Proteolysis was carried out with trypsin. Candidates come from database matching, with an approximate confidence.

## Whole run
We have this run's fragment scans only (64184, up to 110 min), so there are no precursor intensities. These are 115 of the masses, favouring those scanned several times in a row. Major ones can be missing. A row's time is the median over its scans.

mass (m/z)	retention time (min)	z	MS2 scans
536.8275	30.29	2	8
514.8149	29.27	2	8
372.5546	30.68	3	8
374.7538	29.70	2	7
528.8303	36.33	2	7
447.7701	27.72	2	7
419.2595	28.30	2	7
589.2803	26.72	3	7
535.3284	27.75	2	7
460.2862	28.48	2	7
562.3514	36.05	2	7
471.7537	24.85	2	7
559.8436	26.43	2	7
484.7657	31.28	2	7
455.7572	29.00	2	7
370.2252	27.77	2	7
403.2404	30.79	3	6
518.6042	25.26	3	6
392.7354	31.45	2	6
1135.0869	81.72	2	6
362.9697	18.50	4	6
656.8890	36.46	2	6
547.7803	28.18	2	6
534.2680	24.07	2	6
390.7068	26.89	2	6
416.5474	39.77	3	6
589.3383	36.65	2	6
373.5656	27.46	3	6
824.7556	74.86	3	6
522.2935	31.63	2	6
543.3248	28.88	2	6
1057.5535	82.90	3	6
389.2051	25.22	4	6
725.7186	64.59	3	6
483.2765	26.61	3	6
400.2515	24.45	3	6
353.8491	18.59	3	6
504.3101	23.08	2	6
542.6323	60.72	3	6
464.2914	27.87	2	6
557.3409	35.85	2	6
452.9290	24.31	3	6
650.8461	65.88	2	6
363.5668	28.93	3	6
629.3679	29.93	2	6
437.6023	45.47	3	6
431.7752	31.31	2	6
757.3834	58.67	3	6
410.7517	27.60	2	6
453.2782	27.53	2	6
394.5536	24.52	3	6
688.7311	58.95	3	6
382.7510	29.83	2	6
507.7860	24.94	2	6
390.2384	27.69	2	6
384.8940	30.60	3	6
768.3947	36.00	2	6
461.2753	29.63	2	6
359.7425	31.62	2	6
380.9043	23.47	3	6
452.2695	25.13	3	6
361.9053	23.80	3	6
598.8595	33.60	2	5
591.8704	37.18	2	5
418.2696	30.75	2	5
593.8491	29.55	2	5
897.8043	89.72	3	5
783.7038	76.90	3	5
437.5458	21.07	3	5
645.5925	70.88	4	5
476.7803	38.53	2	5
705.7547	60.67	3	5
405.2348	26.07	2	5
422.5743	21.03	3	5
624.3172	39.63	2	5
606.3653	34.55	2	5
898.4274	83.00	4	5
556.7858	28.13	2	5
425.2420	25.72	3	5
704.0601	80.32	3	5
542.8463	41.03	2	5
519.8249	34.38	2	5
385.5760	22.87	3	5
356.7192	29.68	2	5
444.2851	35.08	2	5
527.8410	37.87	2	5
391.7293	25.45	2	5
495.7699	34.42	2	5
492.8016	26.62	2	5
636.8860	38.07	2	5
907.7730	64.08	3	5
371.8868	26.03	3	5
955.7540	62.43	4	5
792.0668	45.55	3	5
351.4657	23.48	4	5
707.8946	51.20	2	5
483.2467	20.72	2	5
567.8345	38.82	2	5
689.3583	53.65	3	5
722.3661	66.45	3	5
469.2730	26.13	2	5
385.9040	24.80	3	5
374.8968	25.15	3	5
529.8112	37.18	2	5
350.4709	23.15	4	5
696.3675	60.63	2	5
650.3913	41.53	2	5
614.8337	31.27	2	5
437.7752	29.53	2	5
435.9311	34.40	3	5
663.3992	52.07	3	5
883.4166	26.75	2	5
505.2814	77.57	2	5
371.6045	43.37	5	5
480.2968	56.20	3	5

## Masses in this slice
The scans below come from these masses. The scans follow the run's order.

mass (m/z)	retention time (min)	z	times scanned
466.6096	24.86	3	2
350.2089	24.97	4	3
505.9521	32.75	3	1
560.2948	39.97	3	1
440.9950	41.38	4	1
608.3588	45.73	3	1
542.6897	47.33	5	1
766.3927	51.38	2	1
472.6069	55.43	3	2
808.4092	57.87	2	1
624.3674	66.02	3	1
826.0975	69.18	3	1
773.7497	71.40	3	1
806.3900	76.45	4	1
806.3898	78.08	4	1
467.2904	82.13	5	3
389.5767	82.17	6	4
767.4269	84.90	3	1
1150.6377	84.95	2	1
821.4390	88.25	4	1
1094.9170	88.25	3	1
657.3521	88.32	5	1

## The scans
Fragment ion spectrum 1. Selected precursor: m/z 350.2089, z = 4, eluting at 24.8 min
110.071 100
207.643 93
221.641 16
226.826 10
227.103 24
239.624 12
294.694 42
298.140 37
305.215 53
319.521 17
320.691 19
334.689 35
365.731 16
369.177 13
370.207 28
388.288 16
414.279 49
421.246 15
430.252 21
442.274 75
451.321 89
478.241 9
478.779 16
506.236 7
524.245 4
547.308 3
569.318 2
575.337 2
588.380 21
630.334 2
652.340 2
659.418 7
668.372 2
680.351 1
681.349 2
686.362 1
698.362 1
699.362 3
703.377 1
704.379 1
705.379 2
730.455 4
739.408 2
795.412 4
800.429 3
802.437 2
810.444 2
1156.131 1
Peptide: (+304.21)-HPEAAHK(+304.21) [secure, 99%]
Annotated peaks: 110.071 (imm. H); 451.321 (y1+); 442.274 (b1+); 305.215 (intact tag); 414.279 (a1+); 294.694 (y2++); 298.140 (int(PEA)); 334.689 (b3++); 370.207 (b4++); 227.103 (int(PE)); 588.380 (y2+); 430.252 (y5++); 319.521 (y6+++); 478.779 (y6++); 221.641 (b1++); 365.731 (y4++); 421.246 (y5-H2O++); 369.177 (int(PEAA)); 506.236 (int(PEAAH)); 659.418 (y3+); 730.455 (y4+); 739.408 (b4+); 810.444 (b5+); 668.372 (b3+)

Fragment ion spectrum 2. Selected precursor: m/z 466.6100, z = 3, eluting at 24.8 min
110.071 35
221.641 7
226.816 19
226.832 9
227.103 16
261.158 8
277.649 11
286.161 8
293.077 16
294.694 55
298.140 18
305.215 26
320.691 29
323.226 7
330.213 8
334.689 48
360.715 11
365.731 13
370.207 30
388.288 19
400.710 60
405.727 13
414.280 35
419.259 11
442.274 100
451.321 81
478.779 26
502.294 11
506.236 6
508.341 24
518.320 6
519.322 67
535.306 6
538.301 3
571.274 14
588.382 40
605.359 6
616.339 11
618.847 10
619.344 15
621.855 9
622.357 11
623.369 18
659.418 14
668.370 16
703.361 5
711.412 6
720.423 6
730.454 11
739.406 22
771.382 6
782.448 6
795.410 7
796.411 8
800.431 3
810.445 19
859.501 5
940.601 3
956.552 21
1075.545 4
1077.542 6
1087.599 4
Same neutral mass as scan 1, in a different charge state and at about the same time. The peaks in common include that scan's b5+, y1+, y2+, y2++, y3+, y4+, y4++ and y6++.
Peptide: (+304.21)-HPEAAHK(+304.21) [secure, 99%]
Annotated peaks: 442.274 (b1+); 451.321 (y1+); 294.694 (y2++); 334.689 (b3++); 588.382 (y2+); 110.071 (imm. H); 414.280 (a1+); 370.207 (b4++); 305.215 (intact tag); 478.779 (y6++); 739.406 (b4+); 956.552 (y6+); 810.445 (b5+); 298.140 (int(PEA)); 227.103 (int(PE)); 668.370 (b3+); 659.418 (y3+); 405.727 (b5++); 365.731 (y4++); 730.454 (y4+); 330.213 (y3++); 221.641 (b1++); 782.448 (a5+); 711.412 (a4+); 506.236 (int(PEAAH)); 859.501 (y5+)

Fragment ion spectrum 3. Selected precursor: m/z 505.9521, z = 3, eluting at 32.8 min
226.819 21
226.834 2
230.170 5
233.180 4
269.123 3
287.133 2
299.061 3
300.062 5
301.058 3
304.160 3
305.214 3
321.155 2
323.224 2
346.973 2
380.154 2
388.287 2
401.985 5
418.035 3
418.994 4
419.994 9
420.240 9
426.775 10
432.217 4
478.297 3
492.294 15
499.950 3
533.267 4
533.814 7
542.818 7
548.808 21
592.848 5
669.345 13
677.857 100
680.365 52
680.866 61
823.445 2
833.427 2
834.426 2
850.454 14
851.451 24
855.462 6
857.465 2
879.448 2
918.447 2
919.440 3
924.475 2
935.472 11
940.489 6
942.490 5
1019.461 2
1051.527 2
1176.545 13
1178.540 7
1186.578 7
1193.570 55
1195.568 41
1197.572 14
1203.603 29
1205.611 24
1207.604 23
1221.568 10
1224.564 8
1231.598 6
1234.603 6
Peptide: (+304.21)-DK(+304.21)MTQER [probable, 90%]
Annotated peaks: 548.808 (y6++); 492.294 (b3++); 426.775 (b2++); 420.240 (b1+); 542.818 (b4++); 533.814 (b4-H2O++); 432.217 (y3+); 533.267 (y4+); 304.160 (y2+); 305.214 (intact tag); 499.950 (p-H2O+++); 287.133 (y2-NH3+)

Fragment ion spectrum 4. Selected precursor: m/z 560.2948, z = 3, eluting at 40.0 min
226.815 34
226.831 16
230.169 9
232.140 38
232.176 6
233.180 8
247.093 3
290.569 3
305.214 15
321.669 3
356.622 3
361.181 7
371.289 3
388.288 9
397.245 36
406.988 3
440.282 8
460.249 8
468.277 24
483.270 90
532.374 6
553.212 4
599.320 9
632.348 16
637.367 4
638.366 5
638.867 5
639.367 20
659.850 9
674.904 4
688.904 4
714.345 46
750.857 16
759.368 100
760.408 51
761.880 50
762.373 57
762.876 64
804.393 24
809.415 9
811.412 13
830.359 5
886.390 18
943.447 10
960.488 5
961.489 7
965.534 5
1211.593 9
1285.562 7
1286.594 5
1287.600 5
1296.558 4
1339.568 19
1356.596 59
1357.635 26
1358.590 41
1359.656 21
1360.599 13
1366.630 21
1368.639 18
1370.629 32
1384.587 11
Peptide: (+304.21)-YMDGDK(+304.21)EGR [secure, 99%]
Annotated peaks: 483.270 (y6++); 714.345 (b3+); 232.140 (y2+); 397.245 (y4++); 468.277 (b1+); 886.390 (b5+); 305.214 (intact tag); 1211.593 (y8+); 599.320 (b2+); 659.850 (b6++); 440.282 (a1+); 361.181 (y3+); 965.534 (y6+)

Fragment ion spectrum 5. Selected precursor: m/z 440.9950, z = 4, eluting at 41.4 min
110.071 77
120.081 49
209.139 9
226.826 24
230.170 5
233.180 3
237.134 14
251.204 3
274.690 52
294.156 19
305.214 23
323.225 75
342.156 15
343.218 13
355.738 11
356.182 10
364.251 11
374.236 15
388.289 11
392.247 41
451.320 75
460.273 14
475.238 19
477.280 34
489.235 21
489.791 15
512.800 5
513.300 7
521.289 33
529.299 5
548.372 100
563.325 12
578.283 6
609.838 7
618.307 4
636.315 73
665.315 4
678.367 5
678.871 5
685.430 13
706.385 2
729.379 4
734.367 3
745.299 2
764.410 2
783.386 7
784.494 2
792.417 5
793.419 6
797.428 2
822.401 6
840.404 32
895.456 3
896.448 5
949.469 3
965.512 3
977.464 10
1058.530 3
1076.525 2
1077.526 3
Peptide: (+304.21)-SEDFGHVHPK(+304.21) [secure, 99%]
Annotated peaks: 548.372 (y2+); 110.071 (imm. H); 451.320 (y1+); 636.315 (b3+); 274.690 (y2++); 120.081 (imm. F); 392.247 (b1+); 521.289 (b2+); 840.404 (b5+); 305.214 (intact tag); 489.235 (b6++); 294.156 (int(GHV)); 342.156 (int(FGH)); 489.791 (y6++); 237.134 (int(HV)); 685.430 (y3+); 343.218 (y3++); 563.325 (y7++); 364.251 (a1+); 977.464 (b6+); 209.139 (int(HV-CO)); 783.386 (b4+); 822.401 (b5-H2O+); 618.307 (b3-H2O+); 1077.526 (b7+ isotope); 1058.530 (b7-H2O+); 949.469 (a6+); 1076.525 (b7+); 784.494 (y4+)

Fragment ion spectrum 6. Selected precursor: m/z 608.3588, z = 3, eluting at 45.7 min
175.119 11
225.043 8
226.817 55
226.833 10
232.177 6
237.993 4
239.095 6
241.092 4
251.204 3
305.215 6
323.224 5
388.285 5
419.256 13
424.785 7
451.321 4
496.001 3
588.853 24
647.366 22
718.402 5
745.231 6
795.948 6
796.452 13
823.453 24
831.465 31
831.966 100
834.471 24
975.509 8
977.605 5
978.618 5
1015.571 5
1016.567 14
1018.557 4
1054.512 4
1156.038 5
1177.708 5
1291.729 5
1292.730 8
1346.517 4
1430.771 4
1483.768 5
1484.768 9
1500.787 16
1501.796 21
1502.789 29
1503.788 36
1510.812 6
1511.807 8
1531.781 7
Peptide: (+304.21)-NIDAQEIQK(+304.21)R [secure, 99%]
Annotated peaks: 588.853 (y7++); 647.366 (b3+); 419.256 (b1+); 175.119 (y1+); 1292.730 (y8+ isotope); 975.509 (b6+); 424.785 (y4++); 305.215 (intact tag); 1291.729 (y8+); 718.402 (b4+); 977.605 (y5+)

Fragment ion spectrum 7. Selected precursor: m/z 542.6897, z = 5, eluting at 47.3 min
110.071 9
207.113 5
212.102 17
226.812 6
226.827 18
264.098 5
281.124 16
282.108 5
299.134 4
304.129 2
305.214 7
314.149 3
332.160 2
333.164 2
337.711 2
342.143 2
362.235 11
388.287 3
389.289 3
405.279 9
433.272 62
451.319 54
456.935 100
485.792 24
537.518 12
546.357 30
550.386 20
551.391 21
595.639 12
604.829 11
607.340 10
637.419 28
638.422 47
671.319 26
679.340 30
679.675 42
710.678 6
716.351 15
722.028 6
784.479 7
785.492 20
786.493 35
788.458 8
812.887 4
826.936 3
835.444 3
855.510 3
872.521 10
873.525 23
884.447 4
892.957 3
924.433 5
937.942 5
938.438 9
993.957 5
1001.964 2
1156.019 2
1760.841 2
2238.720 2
Peptide: (+304.21)-GALQGGHDEGDSREELFK(+304.21)R [probable, 90%]
Annotated peaks: 456.935 (y8+++); 433.272 (b2+); 679.675 (y15+++ isotope); 546.357 (b3+); 679.340 (y15+++); 671.319 (b11++); 595.639 (y12+++); 362.235 (b1+); 110.071 (imm. H); 405.279 (a2+); 788.458 (b6+); 305.214 (intact tag); 722.028 (y16+++); 884.447 (y12-NH3++); 835.444 (y11++); 892.957 (y12++); 826.936 (y11-NH3++)

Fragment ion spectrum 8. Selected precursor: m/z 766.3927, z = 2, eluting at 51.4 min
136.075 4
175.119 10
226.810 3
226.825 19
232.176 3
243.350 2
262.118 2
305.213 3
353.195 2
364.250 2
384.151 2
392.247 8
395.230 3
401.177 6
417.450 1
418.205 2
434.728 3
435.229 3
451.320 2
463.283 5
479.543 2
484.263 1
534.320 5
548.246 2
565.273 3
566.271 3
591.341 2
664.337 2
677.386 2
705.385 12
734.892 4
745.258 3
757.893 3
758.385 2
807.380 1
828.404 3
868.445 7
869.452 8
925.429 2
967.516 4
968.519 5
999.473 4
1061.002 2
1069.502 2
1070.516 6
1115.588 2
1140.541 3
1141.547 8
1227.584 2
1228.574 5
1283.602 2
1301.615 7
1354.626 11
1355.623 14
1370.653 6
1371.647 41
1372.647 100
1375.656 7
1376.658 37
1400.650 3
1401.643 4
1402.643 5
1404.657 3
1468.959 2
Peptide: (+304.21)-SAAGNYVFNER [secure, 99%]
Annotated peaks: 705.385 (b5+); 175.119 (y1+); 392.247 (b1+); 869.452 (b6+ isotope); 868.445 (b6+); 401.177 (y3-NH3+); 463.283 (b2+); 534.320 (b3+); 136.075 (imm. Y); 967.516 (b7+); 565.273 (y4+); 305.213 (intact tag); 1140.541 (y10+); 1069.502 (y9+); 677.386 (a5+); 418.205 (y3+); 364.250 (a1+); 591.341 (b4+); 548.246 (y4-NH3+); 664.337 (y5+)

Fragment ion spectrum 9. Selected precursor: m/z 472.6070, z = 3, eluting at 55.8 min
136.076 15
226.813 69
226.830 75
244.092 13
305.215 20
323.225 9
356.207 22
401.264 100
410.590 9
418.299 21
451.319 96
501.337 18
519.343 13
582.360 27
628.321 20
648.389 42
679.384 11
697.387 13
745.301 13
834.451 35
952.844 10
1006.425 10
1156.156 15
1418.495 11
Peptide: (+304.21)-LTEADMK(+304.21) [secure, 99%]
Annotated peaks: 451.319 (y1+); 648.389 (b3+); 834.451 (b5+); 582.360 (y2+); 418.299 (b1+); 305.215 (intact tag); 501.337 (b2-H2O+); 519.343 (b2+); 697.387 (y3+); 679.384 (y3-H2O+)

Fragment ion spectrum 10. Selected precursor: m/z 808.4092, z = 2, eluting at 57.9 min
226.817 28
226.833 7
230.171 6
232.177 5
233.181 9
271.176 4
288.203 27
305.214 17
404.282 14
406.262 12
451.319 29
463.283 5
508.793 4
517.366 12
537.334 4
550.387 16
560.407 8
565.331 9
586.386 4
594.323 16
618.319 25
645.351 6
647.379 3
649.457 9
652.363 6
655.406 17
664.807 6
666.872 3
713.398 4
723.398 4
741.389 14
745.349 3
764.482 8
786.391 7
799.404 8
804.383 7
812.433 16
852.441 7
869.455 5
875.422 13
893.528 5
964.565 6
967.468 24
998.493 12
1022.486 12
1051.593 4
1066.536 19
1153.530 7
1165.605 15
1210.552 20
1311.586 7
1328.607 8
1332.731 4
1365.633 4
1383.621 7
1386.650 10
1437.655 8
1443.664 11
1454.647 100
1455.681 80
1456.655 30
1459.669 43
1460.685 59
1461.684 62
Peptide: (+304.21)-TGMFAGESNELR [secure, 99%]
Annotated peaks: 288.203 (y2+); 618.319 (y5+); 1210.552 (y11+); 305.214 (intact tag); 812.433 (b5+); 594.323 (b3+); 741.389 (b4+); 875.422 (y8+); 1022.486 (y9+); 406.262 (b1+); 998.493 (b7+); 799.404 (p-H2O++); 1328.607 (b10+); 1153.530 (y10+); 1311.586 (b10-NH3+); 804.383 (y7+); 869.455 (b6+); 463.283 (b2+); 713.398 (a4+); 271.176 (y2-NH3+)

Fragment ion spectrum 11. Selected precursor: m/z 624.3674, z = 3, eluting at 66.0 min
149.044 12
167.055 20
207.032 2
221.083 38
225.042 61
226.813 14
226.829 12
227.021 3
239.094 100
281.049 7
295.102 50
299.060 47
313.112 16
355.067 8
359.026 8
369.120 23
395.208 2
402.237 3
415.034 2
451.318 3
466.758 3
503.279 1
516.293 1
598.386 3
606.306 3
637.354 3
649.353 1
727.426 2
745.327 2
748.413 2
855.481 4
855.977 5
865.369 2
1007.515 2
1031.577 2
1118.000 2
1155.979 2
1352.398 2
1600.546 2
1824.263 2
Peptide: (+304.21)-RAGVDEVIEFK(+304.21) [probable, 90%]
Annotated peaks: 598.386 (y2+); 466.758 (b6++); 451.318 (y1+); 402.237 (b5++); 637.354 (b9++); 727.426 (y3+); 1031.577 (b7+); 516.293 (b7++)

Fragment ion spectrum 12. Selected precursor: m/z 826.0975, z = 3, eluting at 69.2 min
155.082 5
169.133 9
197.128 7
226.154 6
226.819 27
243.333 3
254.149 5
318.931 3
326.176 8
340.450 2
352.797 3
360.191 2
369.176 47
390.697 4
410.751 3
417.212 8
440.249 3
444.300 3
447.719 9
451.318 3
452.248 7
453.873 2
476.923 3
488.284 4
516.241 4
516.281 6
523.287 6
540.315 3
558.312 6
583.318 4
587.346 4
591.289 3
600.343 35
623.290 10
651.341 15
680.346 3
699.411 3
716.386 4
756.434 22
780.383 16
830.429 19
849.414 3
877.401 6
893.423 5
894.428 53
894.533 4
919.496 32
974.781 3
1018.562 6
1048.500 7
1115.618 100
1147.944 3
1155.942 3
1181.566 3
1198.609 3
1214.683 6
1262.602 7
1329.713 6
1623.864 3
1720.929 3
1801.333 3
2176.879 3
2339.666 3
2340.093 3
Peptide: (+304.21)-M(+15.99)AQENPGVDVPVYGVPINTR [secure, 99%]
Annotated peaks: 1115.618 (y10+); 894.428 (b5+); 369.176 (int(PGVD)); 600.343 (y5+); 919.496 (y8+); 756.434 (y7+); 830.429 (b5-CH4SO+); 780.383 (b4+); 651.341 (b3+); 169.133 (int(VP-CO)); 417.212 (int(PVYG)); 197.128 (int(VP)); 452.248 (b1+); 1262.602 (b9+); 1048.500 (b7+); 516.281 (int(PVYGV)); 1018.562 (y9+); 523.287 (b2+); 558.312 (y10++); 1329.713 (y12+); 877.401 (b5-NH3+); 1214.683 (y11+); 254.149 (int(PGV)); 155.082 (int(PG)); 583.318 (y5-NH3+); 716.386 (b4-CH4SO+); 587.346 (b3-CH4SO+); 699.411 (y6+); 360.191 (int(PVY))

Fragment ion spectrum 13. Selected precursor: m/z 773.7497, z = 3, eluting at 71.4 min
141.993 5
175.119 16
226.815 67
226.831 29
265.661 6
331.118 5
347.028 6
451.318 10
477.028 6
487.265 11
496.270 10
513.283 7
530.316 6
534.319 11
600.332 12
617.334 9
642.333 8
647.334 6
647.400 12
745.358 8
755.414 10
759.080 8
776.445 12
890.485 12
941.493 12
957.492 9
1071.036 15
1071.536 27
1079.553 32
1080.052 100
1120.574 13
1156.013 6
Peptide: (+304.21)-TQLENTEIQWLEAQRR [secure, 99%]
Annotated peaks: 175.119 (y1+); 1120.574 (b7+); 647.400 (b3+); 600.332 (y9++); 890.485 (b5+); 776.445 (b4+); 941.493 (y7-NH3+); 534.319 (b2+); 755.414 (y6-NH3+); 957.492 (y15++); 642.333 (y5-NH3+); 513.283 (y4-NH3+); 530.316 (y4+); 265.661 (y4++)

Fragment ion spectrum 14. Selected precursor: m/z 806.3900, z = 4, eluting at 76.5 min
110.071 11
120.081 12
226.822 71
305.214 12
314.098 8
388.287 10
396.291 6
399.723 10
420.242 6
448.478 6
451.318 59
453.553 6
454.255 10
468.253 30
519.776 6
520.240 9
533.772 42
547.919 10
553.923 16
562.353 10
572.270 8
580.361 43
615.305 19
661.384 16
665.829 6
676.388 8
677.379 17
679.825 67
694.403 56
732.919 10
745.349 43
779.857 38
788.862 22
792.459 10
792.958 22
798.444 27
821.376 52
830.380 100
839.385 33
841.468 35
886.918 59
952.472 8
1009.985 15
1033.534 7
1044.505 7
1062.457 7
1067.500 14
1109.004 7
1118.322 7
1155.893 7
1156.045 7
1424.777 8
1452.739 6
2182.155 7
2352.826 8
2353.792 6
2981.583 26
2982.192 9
Peptide: (+304.21)-DAGIHHMYEMSTLIDDTM(+15.99)FNEK(+304.21) [secure, 99%]
Annotated peaks: 830.380 (b12-H2O++); 679.825 (b9++); 886.918 (b13-H2O++); 451.318 (y1+); 694.403 (y3+); 745.349 (b10++); 580.361 (y2+); 533.772 (b7++); 779.857 (b11-H2O++); 841.468 (y4+); 839.385 (b12++); 468.253 (b6++); 798.444 (b5+); 788.862 (b11++); 615.305 (b8++); 677.379 (y3-NH3+); 661.384 (b4+); 1009.985 (b15++); 1067.500 (b16++); 120.081 (imm. F); 305.214 (intact tag); 110.071 (imm. H); 562.353 (y2-H2O+); 399.723 (b5++); 952.472 (b14++); 676.388 (y3-H2O+); 453.553 (b9+++); 420.242 (b1+)

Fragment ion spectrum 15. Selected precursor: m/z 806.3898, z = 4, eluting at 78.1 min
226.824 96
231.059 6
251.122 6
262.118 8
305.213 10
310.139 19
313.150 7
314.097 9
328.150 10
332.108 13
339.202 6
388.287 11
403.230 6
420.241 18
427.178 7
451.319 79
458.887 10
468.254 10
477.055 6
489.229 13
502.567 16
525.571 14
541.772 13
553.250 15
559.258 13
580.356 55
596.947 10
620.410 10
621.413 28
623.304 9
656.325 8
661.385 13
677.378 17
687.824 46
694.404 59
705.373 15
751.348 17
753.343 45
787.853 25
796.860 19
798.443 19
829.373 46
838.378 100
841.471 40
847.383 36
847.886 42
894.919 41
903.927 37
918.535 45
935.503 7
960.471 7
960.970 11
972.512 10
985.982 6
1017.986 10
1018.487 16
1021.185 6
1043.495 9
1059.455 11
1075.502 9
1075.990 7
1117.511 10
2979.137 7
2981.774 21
The same precursor as scan 14, but 2 min later. A modification may sit on another residue here, which would move the fragments between the two sites. Shared peaks include scan 14's b1+, b4+, b5+, b6++, y1+, y2+, y3+ and y4+.
Peptide: (+304.21)-DAGIHHM(+15.99)YEMSTLIDDTMFNEK(+304.21) [secure, 99%]
Annotated peaks: 838.378 (b12-H2O++); 451.319 (y1+); 694.404 (y3+); 580.356 (y2+); 687.824 (b9++); 753.343 (b10++); 847.886 (b12++ isotope); 894.919 (b13-H2O++); 841.471 (y4+); 903.927 (b13++); 847.383 (b12++); 787.853 (b11-H2O++); 798.443 (b5+); 796.860 (b11++); 420.241 (b1+); 677.378 (y3-NH3+); 502.567 (b10+++); 1018.487 (b15++ isotope); 661.385 (b4+); 541.772 (b7++); 332.108 (int(DDT)); 960.970 (b14++ isotope); 458.887 (b9+++); 972.512 (y5+); 305.213 (intact tag); 468.254 (b6++); 1017.986 (b15++); 314.097 (int(DDT-H2O)); 1075.502 (b16++); 623.304 (b8++); 262.118 (int(FN)); 935.503 (b6+); 960.471 (b14++); 231.059 (int(DD))

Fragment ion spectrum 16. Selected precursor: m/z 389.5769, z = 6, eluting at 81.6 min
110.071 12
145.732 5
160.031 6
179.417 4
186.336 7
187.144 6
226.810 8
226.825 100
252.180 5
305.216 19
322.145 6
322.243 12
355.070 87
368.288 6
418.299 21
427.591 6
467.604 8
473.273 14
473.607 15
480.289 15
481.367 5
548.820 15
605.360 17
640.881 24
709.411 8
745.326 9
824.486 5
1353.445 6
Peptide: (+304.21)-ILATLVHALHTHNK(+304.21)R [probable, 90%]
Annotated peaks: 640.881 (y8++); 418.299 (b1+); 305.216 (intact tag); 605.360 (y7++); 480.289 (y5++); 473.607 (y9+++ isotope); 548.820 (y6++); 473.273 (y9+++); 110.071 (imm. H); 709.411 (y9++); 427.591 (y8+++)

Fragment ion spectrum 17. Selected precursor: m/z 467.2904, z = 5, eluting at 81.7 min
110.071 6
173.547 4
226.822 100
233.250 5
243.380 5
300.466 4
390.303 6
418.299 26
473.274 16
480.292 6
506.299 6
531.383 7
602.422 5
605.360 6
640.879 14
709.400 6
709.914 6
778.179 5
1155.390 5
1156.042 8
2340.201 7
Same neutral mass as scan 16, in a different charge state and at about the same time. Recurring here: that scan's b1+, y5++, y7++, y8++, y9++ and y9+++.
Peptide: (+304.21)-ILATLVHALHTHNK(+304.21)R [secure, 99%]
Annotated peaks: 418.299 (b1+); 473.274 (y9+++); 640.879 (y8++); 531.383 (b2+); 390.303 (a1+); 605.360 (y7++); 709.400 (y9++); 480.292 (y5++); 110.071 (imm. H); 506.299 (y10+++); 602.422 (b3+)

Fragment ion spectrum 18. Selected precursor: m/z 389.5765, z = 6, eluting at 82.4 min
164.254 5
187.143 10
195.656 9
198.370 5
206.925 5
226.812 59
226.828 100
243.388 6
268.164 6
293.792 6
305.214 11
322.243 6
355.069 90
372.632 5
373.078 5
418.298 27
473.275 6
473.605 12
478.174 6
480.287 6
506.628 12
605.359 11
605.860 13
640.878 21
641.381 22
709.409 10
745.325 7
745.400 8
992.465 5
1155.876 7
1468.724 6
The same neutral mass as scan 17, at another charge. Shared peaks include that scan's b1+, y5++, y7++, y8++, y9++ and y9+++.
Peptide: (+304.21)-ILATLVHALHTHNK(+304.21)R [probable, 90%]
Annotated peaks: 418.298 (b1+); 641.381 (y8++ isotope); 640.878 (y8++); 605.860 (y7++ isotope); 605.359 (y7++); 305.214 (intact tag); 709.409 (y9++); 480.287 (y5++); 473.275 (y9+++)

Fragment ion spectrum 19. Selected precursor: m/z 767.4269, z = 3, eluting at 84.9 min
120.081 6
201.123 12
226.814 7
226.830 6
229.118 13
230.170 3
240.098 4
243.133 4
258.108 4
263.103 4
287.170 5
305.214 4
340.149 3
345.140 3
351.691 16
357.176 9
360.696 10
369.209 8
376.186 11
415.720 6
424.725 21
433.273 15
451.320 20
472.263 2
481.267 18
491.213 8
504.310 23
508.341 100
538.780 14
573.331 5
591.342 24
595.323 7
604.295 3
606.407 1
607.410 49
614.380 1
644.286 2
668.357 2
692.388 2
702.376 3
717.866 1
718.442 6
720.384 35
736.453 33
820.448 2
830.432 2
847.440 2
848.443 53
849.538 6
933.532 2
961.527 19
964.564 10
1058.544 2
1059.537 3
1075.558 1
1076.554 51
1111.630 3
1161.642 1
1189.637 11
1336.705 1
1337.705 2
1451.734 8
Peptide: (+304.21)-QASEQIDLFDIEVGK(+304.21) [secure, 99%]
Annotated peaks: 508.341 (y2+); 848.443 (b5+); 1076.554 (b7+); 607.410 (y3+); 720.384 (b4+); 736.453 (y4+); 591.342 (b3+); 504.310 (b2+); 451.320 (y1+); 961.527 (b6+); 433.273 (b1+); 229.118 (int(ID)); 201.123 (int(ID-CO)); 1189.637 (b8+); 376.186 (int(DLF)); 964.564 (y6+); 357.176 (int(QID)); 1451.734 (b10+); 491.213 (int(DLFD)); 120.081 (imm. F); 849.538 (y5+); 718.442 (y4-H2O+); 573.331 (b3-H2O+); 305.214 (intact tag); 243.133 (int(IE)); 263.103 (int(FD)); 258.108 (int(EQ)); 240.098 (int(EQ-H2O)); 1111.630 (y7+); 345.140 (int(SEQ)); 1059.537 (b7-NH3+); 702.376 (b4-H2O+); 820.448 (a5+); 830.432 (b5-H2O+); 692.388 (a4+); 933.532 (a6+); 1058.544 (b7-H2O+); 1337.705 (b9+ isotope); 1161.642 (a8+); 1336.705 (b9+)

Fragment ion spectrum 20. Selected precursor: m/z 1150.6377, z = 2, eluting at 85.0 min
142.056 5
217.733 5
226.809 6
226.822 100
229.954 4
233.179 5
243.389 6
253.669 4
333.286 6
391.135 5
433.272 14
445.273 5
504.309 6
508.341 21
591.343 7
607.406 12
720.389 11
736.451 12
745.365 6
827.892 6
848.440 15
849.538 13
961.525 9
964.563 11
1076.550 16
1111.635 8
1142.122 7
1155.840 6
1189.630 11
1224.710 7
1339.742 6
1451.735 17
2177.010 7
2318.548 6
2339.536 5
Same neutral mass as scan 19, at another charge and at about the same time. The peaks in common include scan 19's b8+, b10+, y2+, y3+, y4+, y5+, y6+ and y7+.
Peptide: (+304.21)-QASEQIDLFDIEVGK(+304.21) [secure, 99%]
Annotated peaks: 508.341 (y2+); 1451.735 (b10+); 1076.550 (b7+); 848.440 (b5+); 433.272 (b1+); 849.538 (y5+); 607.406 (y3+); 736.451 (y4+); 720.389 (b4+); 1189.630 (b8+); 964.563 (y6+); 961.525 (b6+); 1111.635 (y7+); 591.343 (b3+); 1142.122 (p-NH3++); 1224.710 (y8+); 504.309 (b2+); 1339.742 (y9+)

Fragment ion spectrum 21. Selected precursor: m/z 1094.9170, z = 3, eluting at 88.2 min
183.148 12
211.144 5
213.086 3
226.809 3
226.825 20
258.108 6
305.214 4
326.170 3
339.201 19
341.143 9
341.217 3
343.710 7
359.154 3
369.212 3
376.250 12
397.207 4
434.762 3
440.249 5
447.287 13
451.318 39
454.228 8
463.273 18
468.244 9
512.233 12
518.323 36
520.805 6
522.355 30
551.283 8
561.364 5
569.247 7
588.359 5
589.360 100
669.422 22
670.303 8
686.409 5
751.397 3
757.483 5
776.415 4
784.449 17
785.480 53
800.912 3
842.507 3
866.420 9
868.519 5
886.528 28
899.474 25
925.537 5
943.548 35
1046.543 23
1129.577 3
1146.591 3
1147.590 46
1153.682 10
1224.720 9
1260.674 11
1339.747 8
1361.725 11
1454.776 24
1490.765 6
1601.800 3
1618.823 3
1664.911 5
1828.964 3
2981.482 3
Peptide: (+304.21)-AAAAPVTGPLADDPIQETITFDDFAK(+304.21) [secure, 99%]
Annotated peaks: 589.360 (b4+); 785.480 (b6+); 1147.590 (y7+); 451.318 (y1+); 518.323 (b3+); 943.548 (b8+); 522.355 (y2+); 886.528 (b7+); 899.474 (y5+); 1454.776 (b13+); 1046.543 (y6+); 669.422 (y3+); 339.201 (int(PIQ)); 784.449 (y4+); 447.287 (b2+); 376.250 (b1+); 512.233 (int(PLADD)); 183.148 (int(PL-CO)); 1260.674 (y8+); 1361.725 (y9+); 1153.682 (b10+); 341.143 (int(QET-H2O)); 1224.720 (b11+); 468.244 (int(PIQE)); 454.228 (int(DPIQ)); 1339.747 (b12+); 1490.765 (y10+); 258.108 (int(QE)); 211.144 (int(PL)); 925.537 (b8-H2O+); 1664.911 (b15+); 757.483 (a6+); 868.519 (b7-H2O+); 686.409 (b5+); 561.364 (a4+); 305.214 (intact tag); 397.207 (int(PLAD)); 359.154 (int(QET)); 369.212 (int(APVT)); 1129.577 (y7-H2O+); 213.086 (int(DP)); 1828.964 (y13+); 326.170 (int(DPI)); 1601.800 (y11-NH3+); 1618.823 (y11+); 800.912 (y11-H2O++)

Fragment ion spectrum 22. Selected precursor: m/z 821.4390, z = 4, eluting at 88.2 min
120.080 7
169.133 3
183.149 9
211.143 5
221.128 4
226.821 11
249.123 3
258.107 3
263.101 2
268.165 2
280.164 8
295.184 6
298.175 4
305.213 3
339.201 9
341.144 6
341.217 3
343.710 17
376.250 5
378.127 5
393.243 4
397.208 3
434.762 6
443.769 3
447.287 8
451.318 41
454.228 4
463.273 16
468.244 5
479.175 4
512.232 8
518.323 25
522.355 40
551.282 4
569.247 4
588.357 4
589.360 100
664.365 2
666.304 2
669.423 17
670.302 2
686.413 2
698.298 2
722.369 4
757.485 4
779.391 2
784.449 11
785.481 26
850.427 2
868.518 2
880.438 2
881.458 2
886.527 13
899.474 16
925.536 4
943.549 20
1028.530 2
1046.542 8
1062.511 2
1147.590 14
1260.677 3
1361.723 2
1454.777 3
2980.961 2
Same neutral mass as scan 21, in a different charge state and at about the same time. Shared peaks include that scan's y2+, y3+, y4+, y5+, y6+, y7+, y8+ and y9+.
Peptide: (+304.21)-AAAAPVTGPLADDPIQETITFDDFAK(+304.21) [secure, 99%]
Annotated peaks: 589.360 (b4+); 451.318 (y1+); 522.355 (y2+); 785.481 (b6+); 518.323 (b3+); 943.549 (b8+); 669.423 (y3+); 899.474 (y5+); 1147.590 (y7+); 886.527 (b7+); 784.449 (y4+); 339.201 (int(PIQ)); 183.149 (int(PL-CO)); 512.232 (int(PLADD)); 1046.542 (y6+); 280.164 (int(PVT-H2O)); 447.287 (b2+); 120.080 (imm. F); 378.127 (int(FDD)); 376.250 (b1+); 211.143 (int(PL)); 468.244 (int(PIQE)); 221.128 (int(TF-CO)); 454.228 (int(DPIQ)); 298.175 (int(PVT)); 925.536 (b8-H2O+); 479.175 (int(TFDD)); 757.485 (a6+); 397.208 (int(PLAD)); 258.107 (int(QE)); 249.123 (int(TF)); 305.213 (intact tag); 1454.777 (b13+); 1260.677 (y8+); 268.165 (int(APV)); 263.101 (int(FD)); 881.458 (y5-H2O+); 686.413 (b5+); 868.518 (b7-H2O+); 1361.723 (y9+); 1028.530 (y6-H2O+)

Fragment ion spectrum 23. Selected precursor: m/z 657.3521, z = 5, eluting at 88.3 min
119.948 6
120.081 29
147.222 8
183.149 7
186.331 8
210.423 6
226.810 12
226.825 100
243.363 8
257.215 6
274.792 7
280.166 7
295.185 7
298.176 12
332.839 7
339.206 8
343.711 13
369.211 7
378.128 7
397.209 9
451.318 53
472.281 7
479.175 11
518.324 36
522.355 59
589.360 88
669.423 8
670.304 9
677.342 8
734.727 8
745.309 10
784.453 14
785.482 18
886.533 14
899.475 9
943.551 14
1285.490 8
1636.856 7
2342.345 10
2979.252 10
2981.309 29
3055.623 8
The same neutral mass as scan 22, at another charge and at about the same time. The peaks in common include scan 22's b6+, b7+, b8+, y1+, y2+, y3+, y4+ and y5+.
Peptide: (+304.21)-AAAAPVTGPLADDPIQETITFDDFAK(+304.21) [probable, 90%]
Annotated peaks: 589.360 (b4+); 522.355 (y2+); 451.318 (y1+); 518.324 (b3+); 120.081 (imm. F); 785.482 (b6+); 886.533 (b7+); 784.453 (y4+); 943.551 (b8+); 298.176 (int(PVT)); 479.175 (int(TFDD)); 899.475 (y5+); 397.209 (int(PLAD)); 669.423 (y3+); 369.211 (int(APVT)); 378.128 (int(FDD)); 280.166 (int(PVT-H2O))

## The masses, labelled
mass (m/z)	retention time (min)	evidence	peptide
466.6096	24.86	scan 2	(+304.21)-HPEAAHK(+304.21)
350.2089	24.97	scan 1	(+304.21)-HPEAAHK(+304.21)
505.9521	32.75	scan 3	(+304.21)-DK(+304.21)MTQER
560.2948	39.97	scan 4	(+304.21)-YMDGDK(+304.21)EGR
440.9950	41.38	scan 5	(+304.21)-SEDFGHVHPK(+304.21)
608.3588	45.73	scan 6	(+304.21)-NIDAQEIQK(+304.21)R
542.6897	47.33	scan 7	(+304.21)-GALQGGHDEGDSREELFK(+304.21)R
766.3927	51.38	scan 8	(+304.21)-SAAGNYVFNER
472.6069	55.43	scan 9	(+304.21)-LTEADMK(+304.21)
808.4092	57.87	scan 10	(+304.21)-TGMFAGESNELR
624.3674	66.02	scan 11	(+304.21)-RAGVDEVIEFK(+304.21)
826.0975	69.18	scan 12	(+304.21)-M(+15.99)AQENPGVDVPVYGVPINTR
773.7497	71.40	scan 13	(+304.21)-TQLENTEIQWLEAQRR
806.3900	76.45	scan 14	(+304.21)-DAGIHHMYEMSTLIDDTM(+15.99)FNEK(+304.21)
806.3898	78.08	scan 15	(+304.21)-DAGIHHM(+15.99)YEMSTLIDDTMFNEK(+304.21)
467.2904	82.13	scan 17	(+304.21)-ILATLVHALHTHNK(+304.21)R
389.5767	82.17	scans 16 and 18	(+304.21)-ILATLVHALHTHNK(+304.21)R
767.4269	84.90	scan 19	(+304.21)-QASEQIDLFDIEVGK(+304.21)
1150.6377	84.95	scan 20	(+304.21)-QASEQIDLFDIEVGK(+304.21)
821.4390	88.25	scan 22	(+304.21)-AAAAPVTGPLADDPIQETITFDDFAK(+304.21)
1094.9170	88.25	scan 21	(+304.21)-AAAAPVTGPLADDPIQETITFDDFAK(+304.21)
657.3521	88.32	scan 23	(+304.21)-AAAAPVTGPLADDPIQETITFDDFAK(+304.21)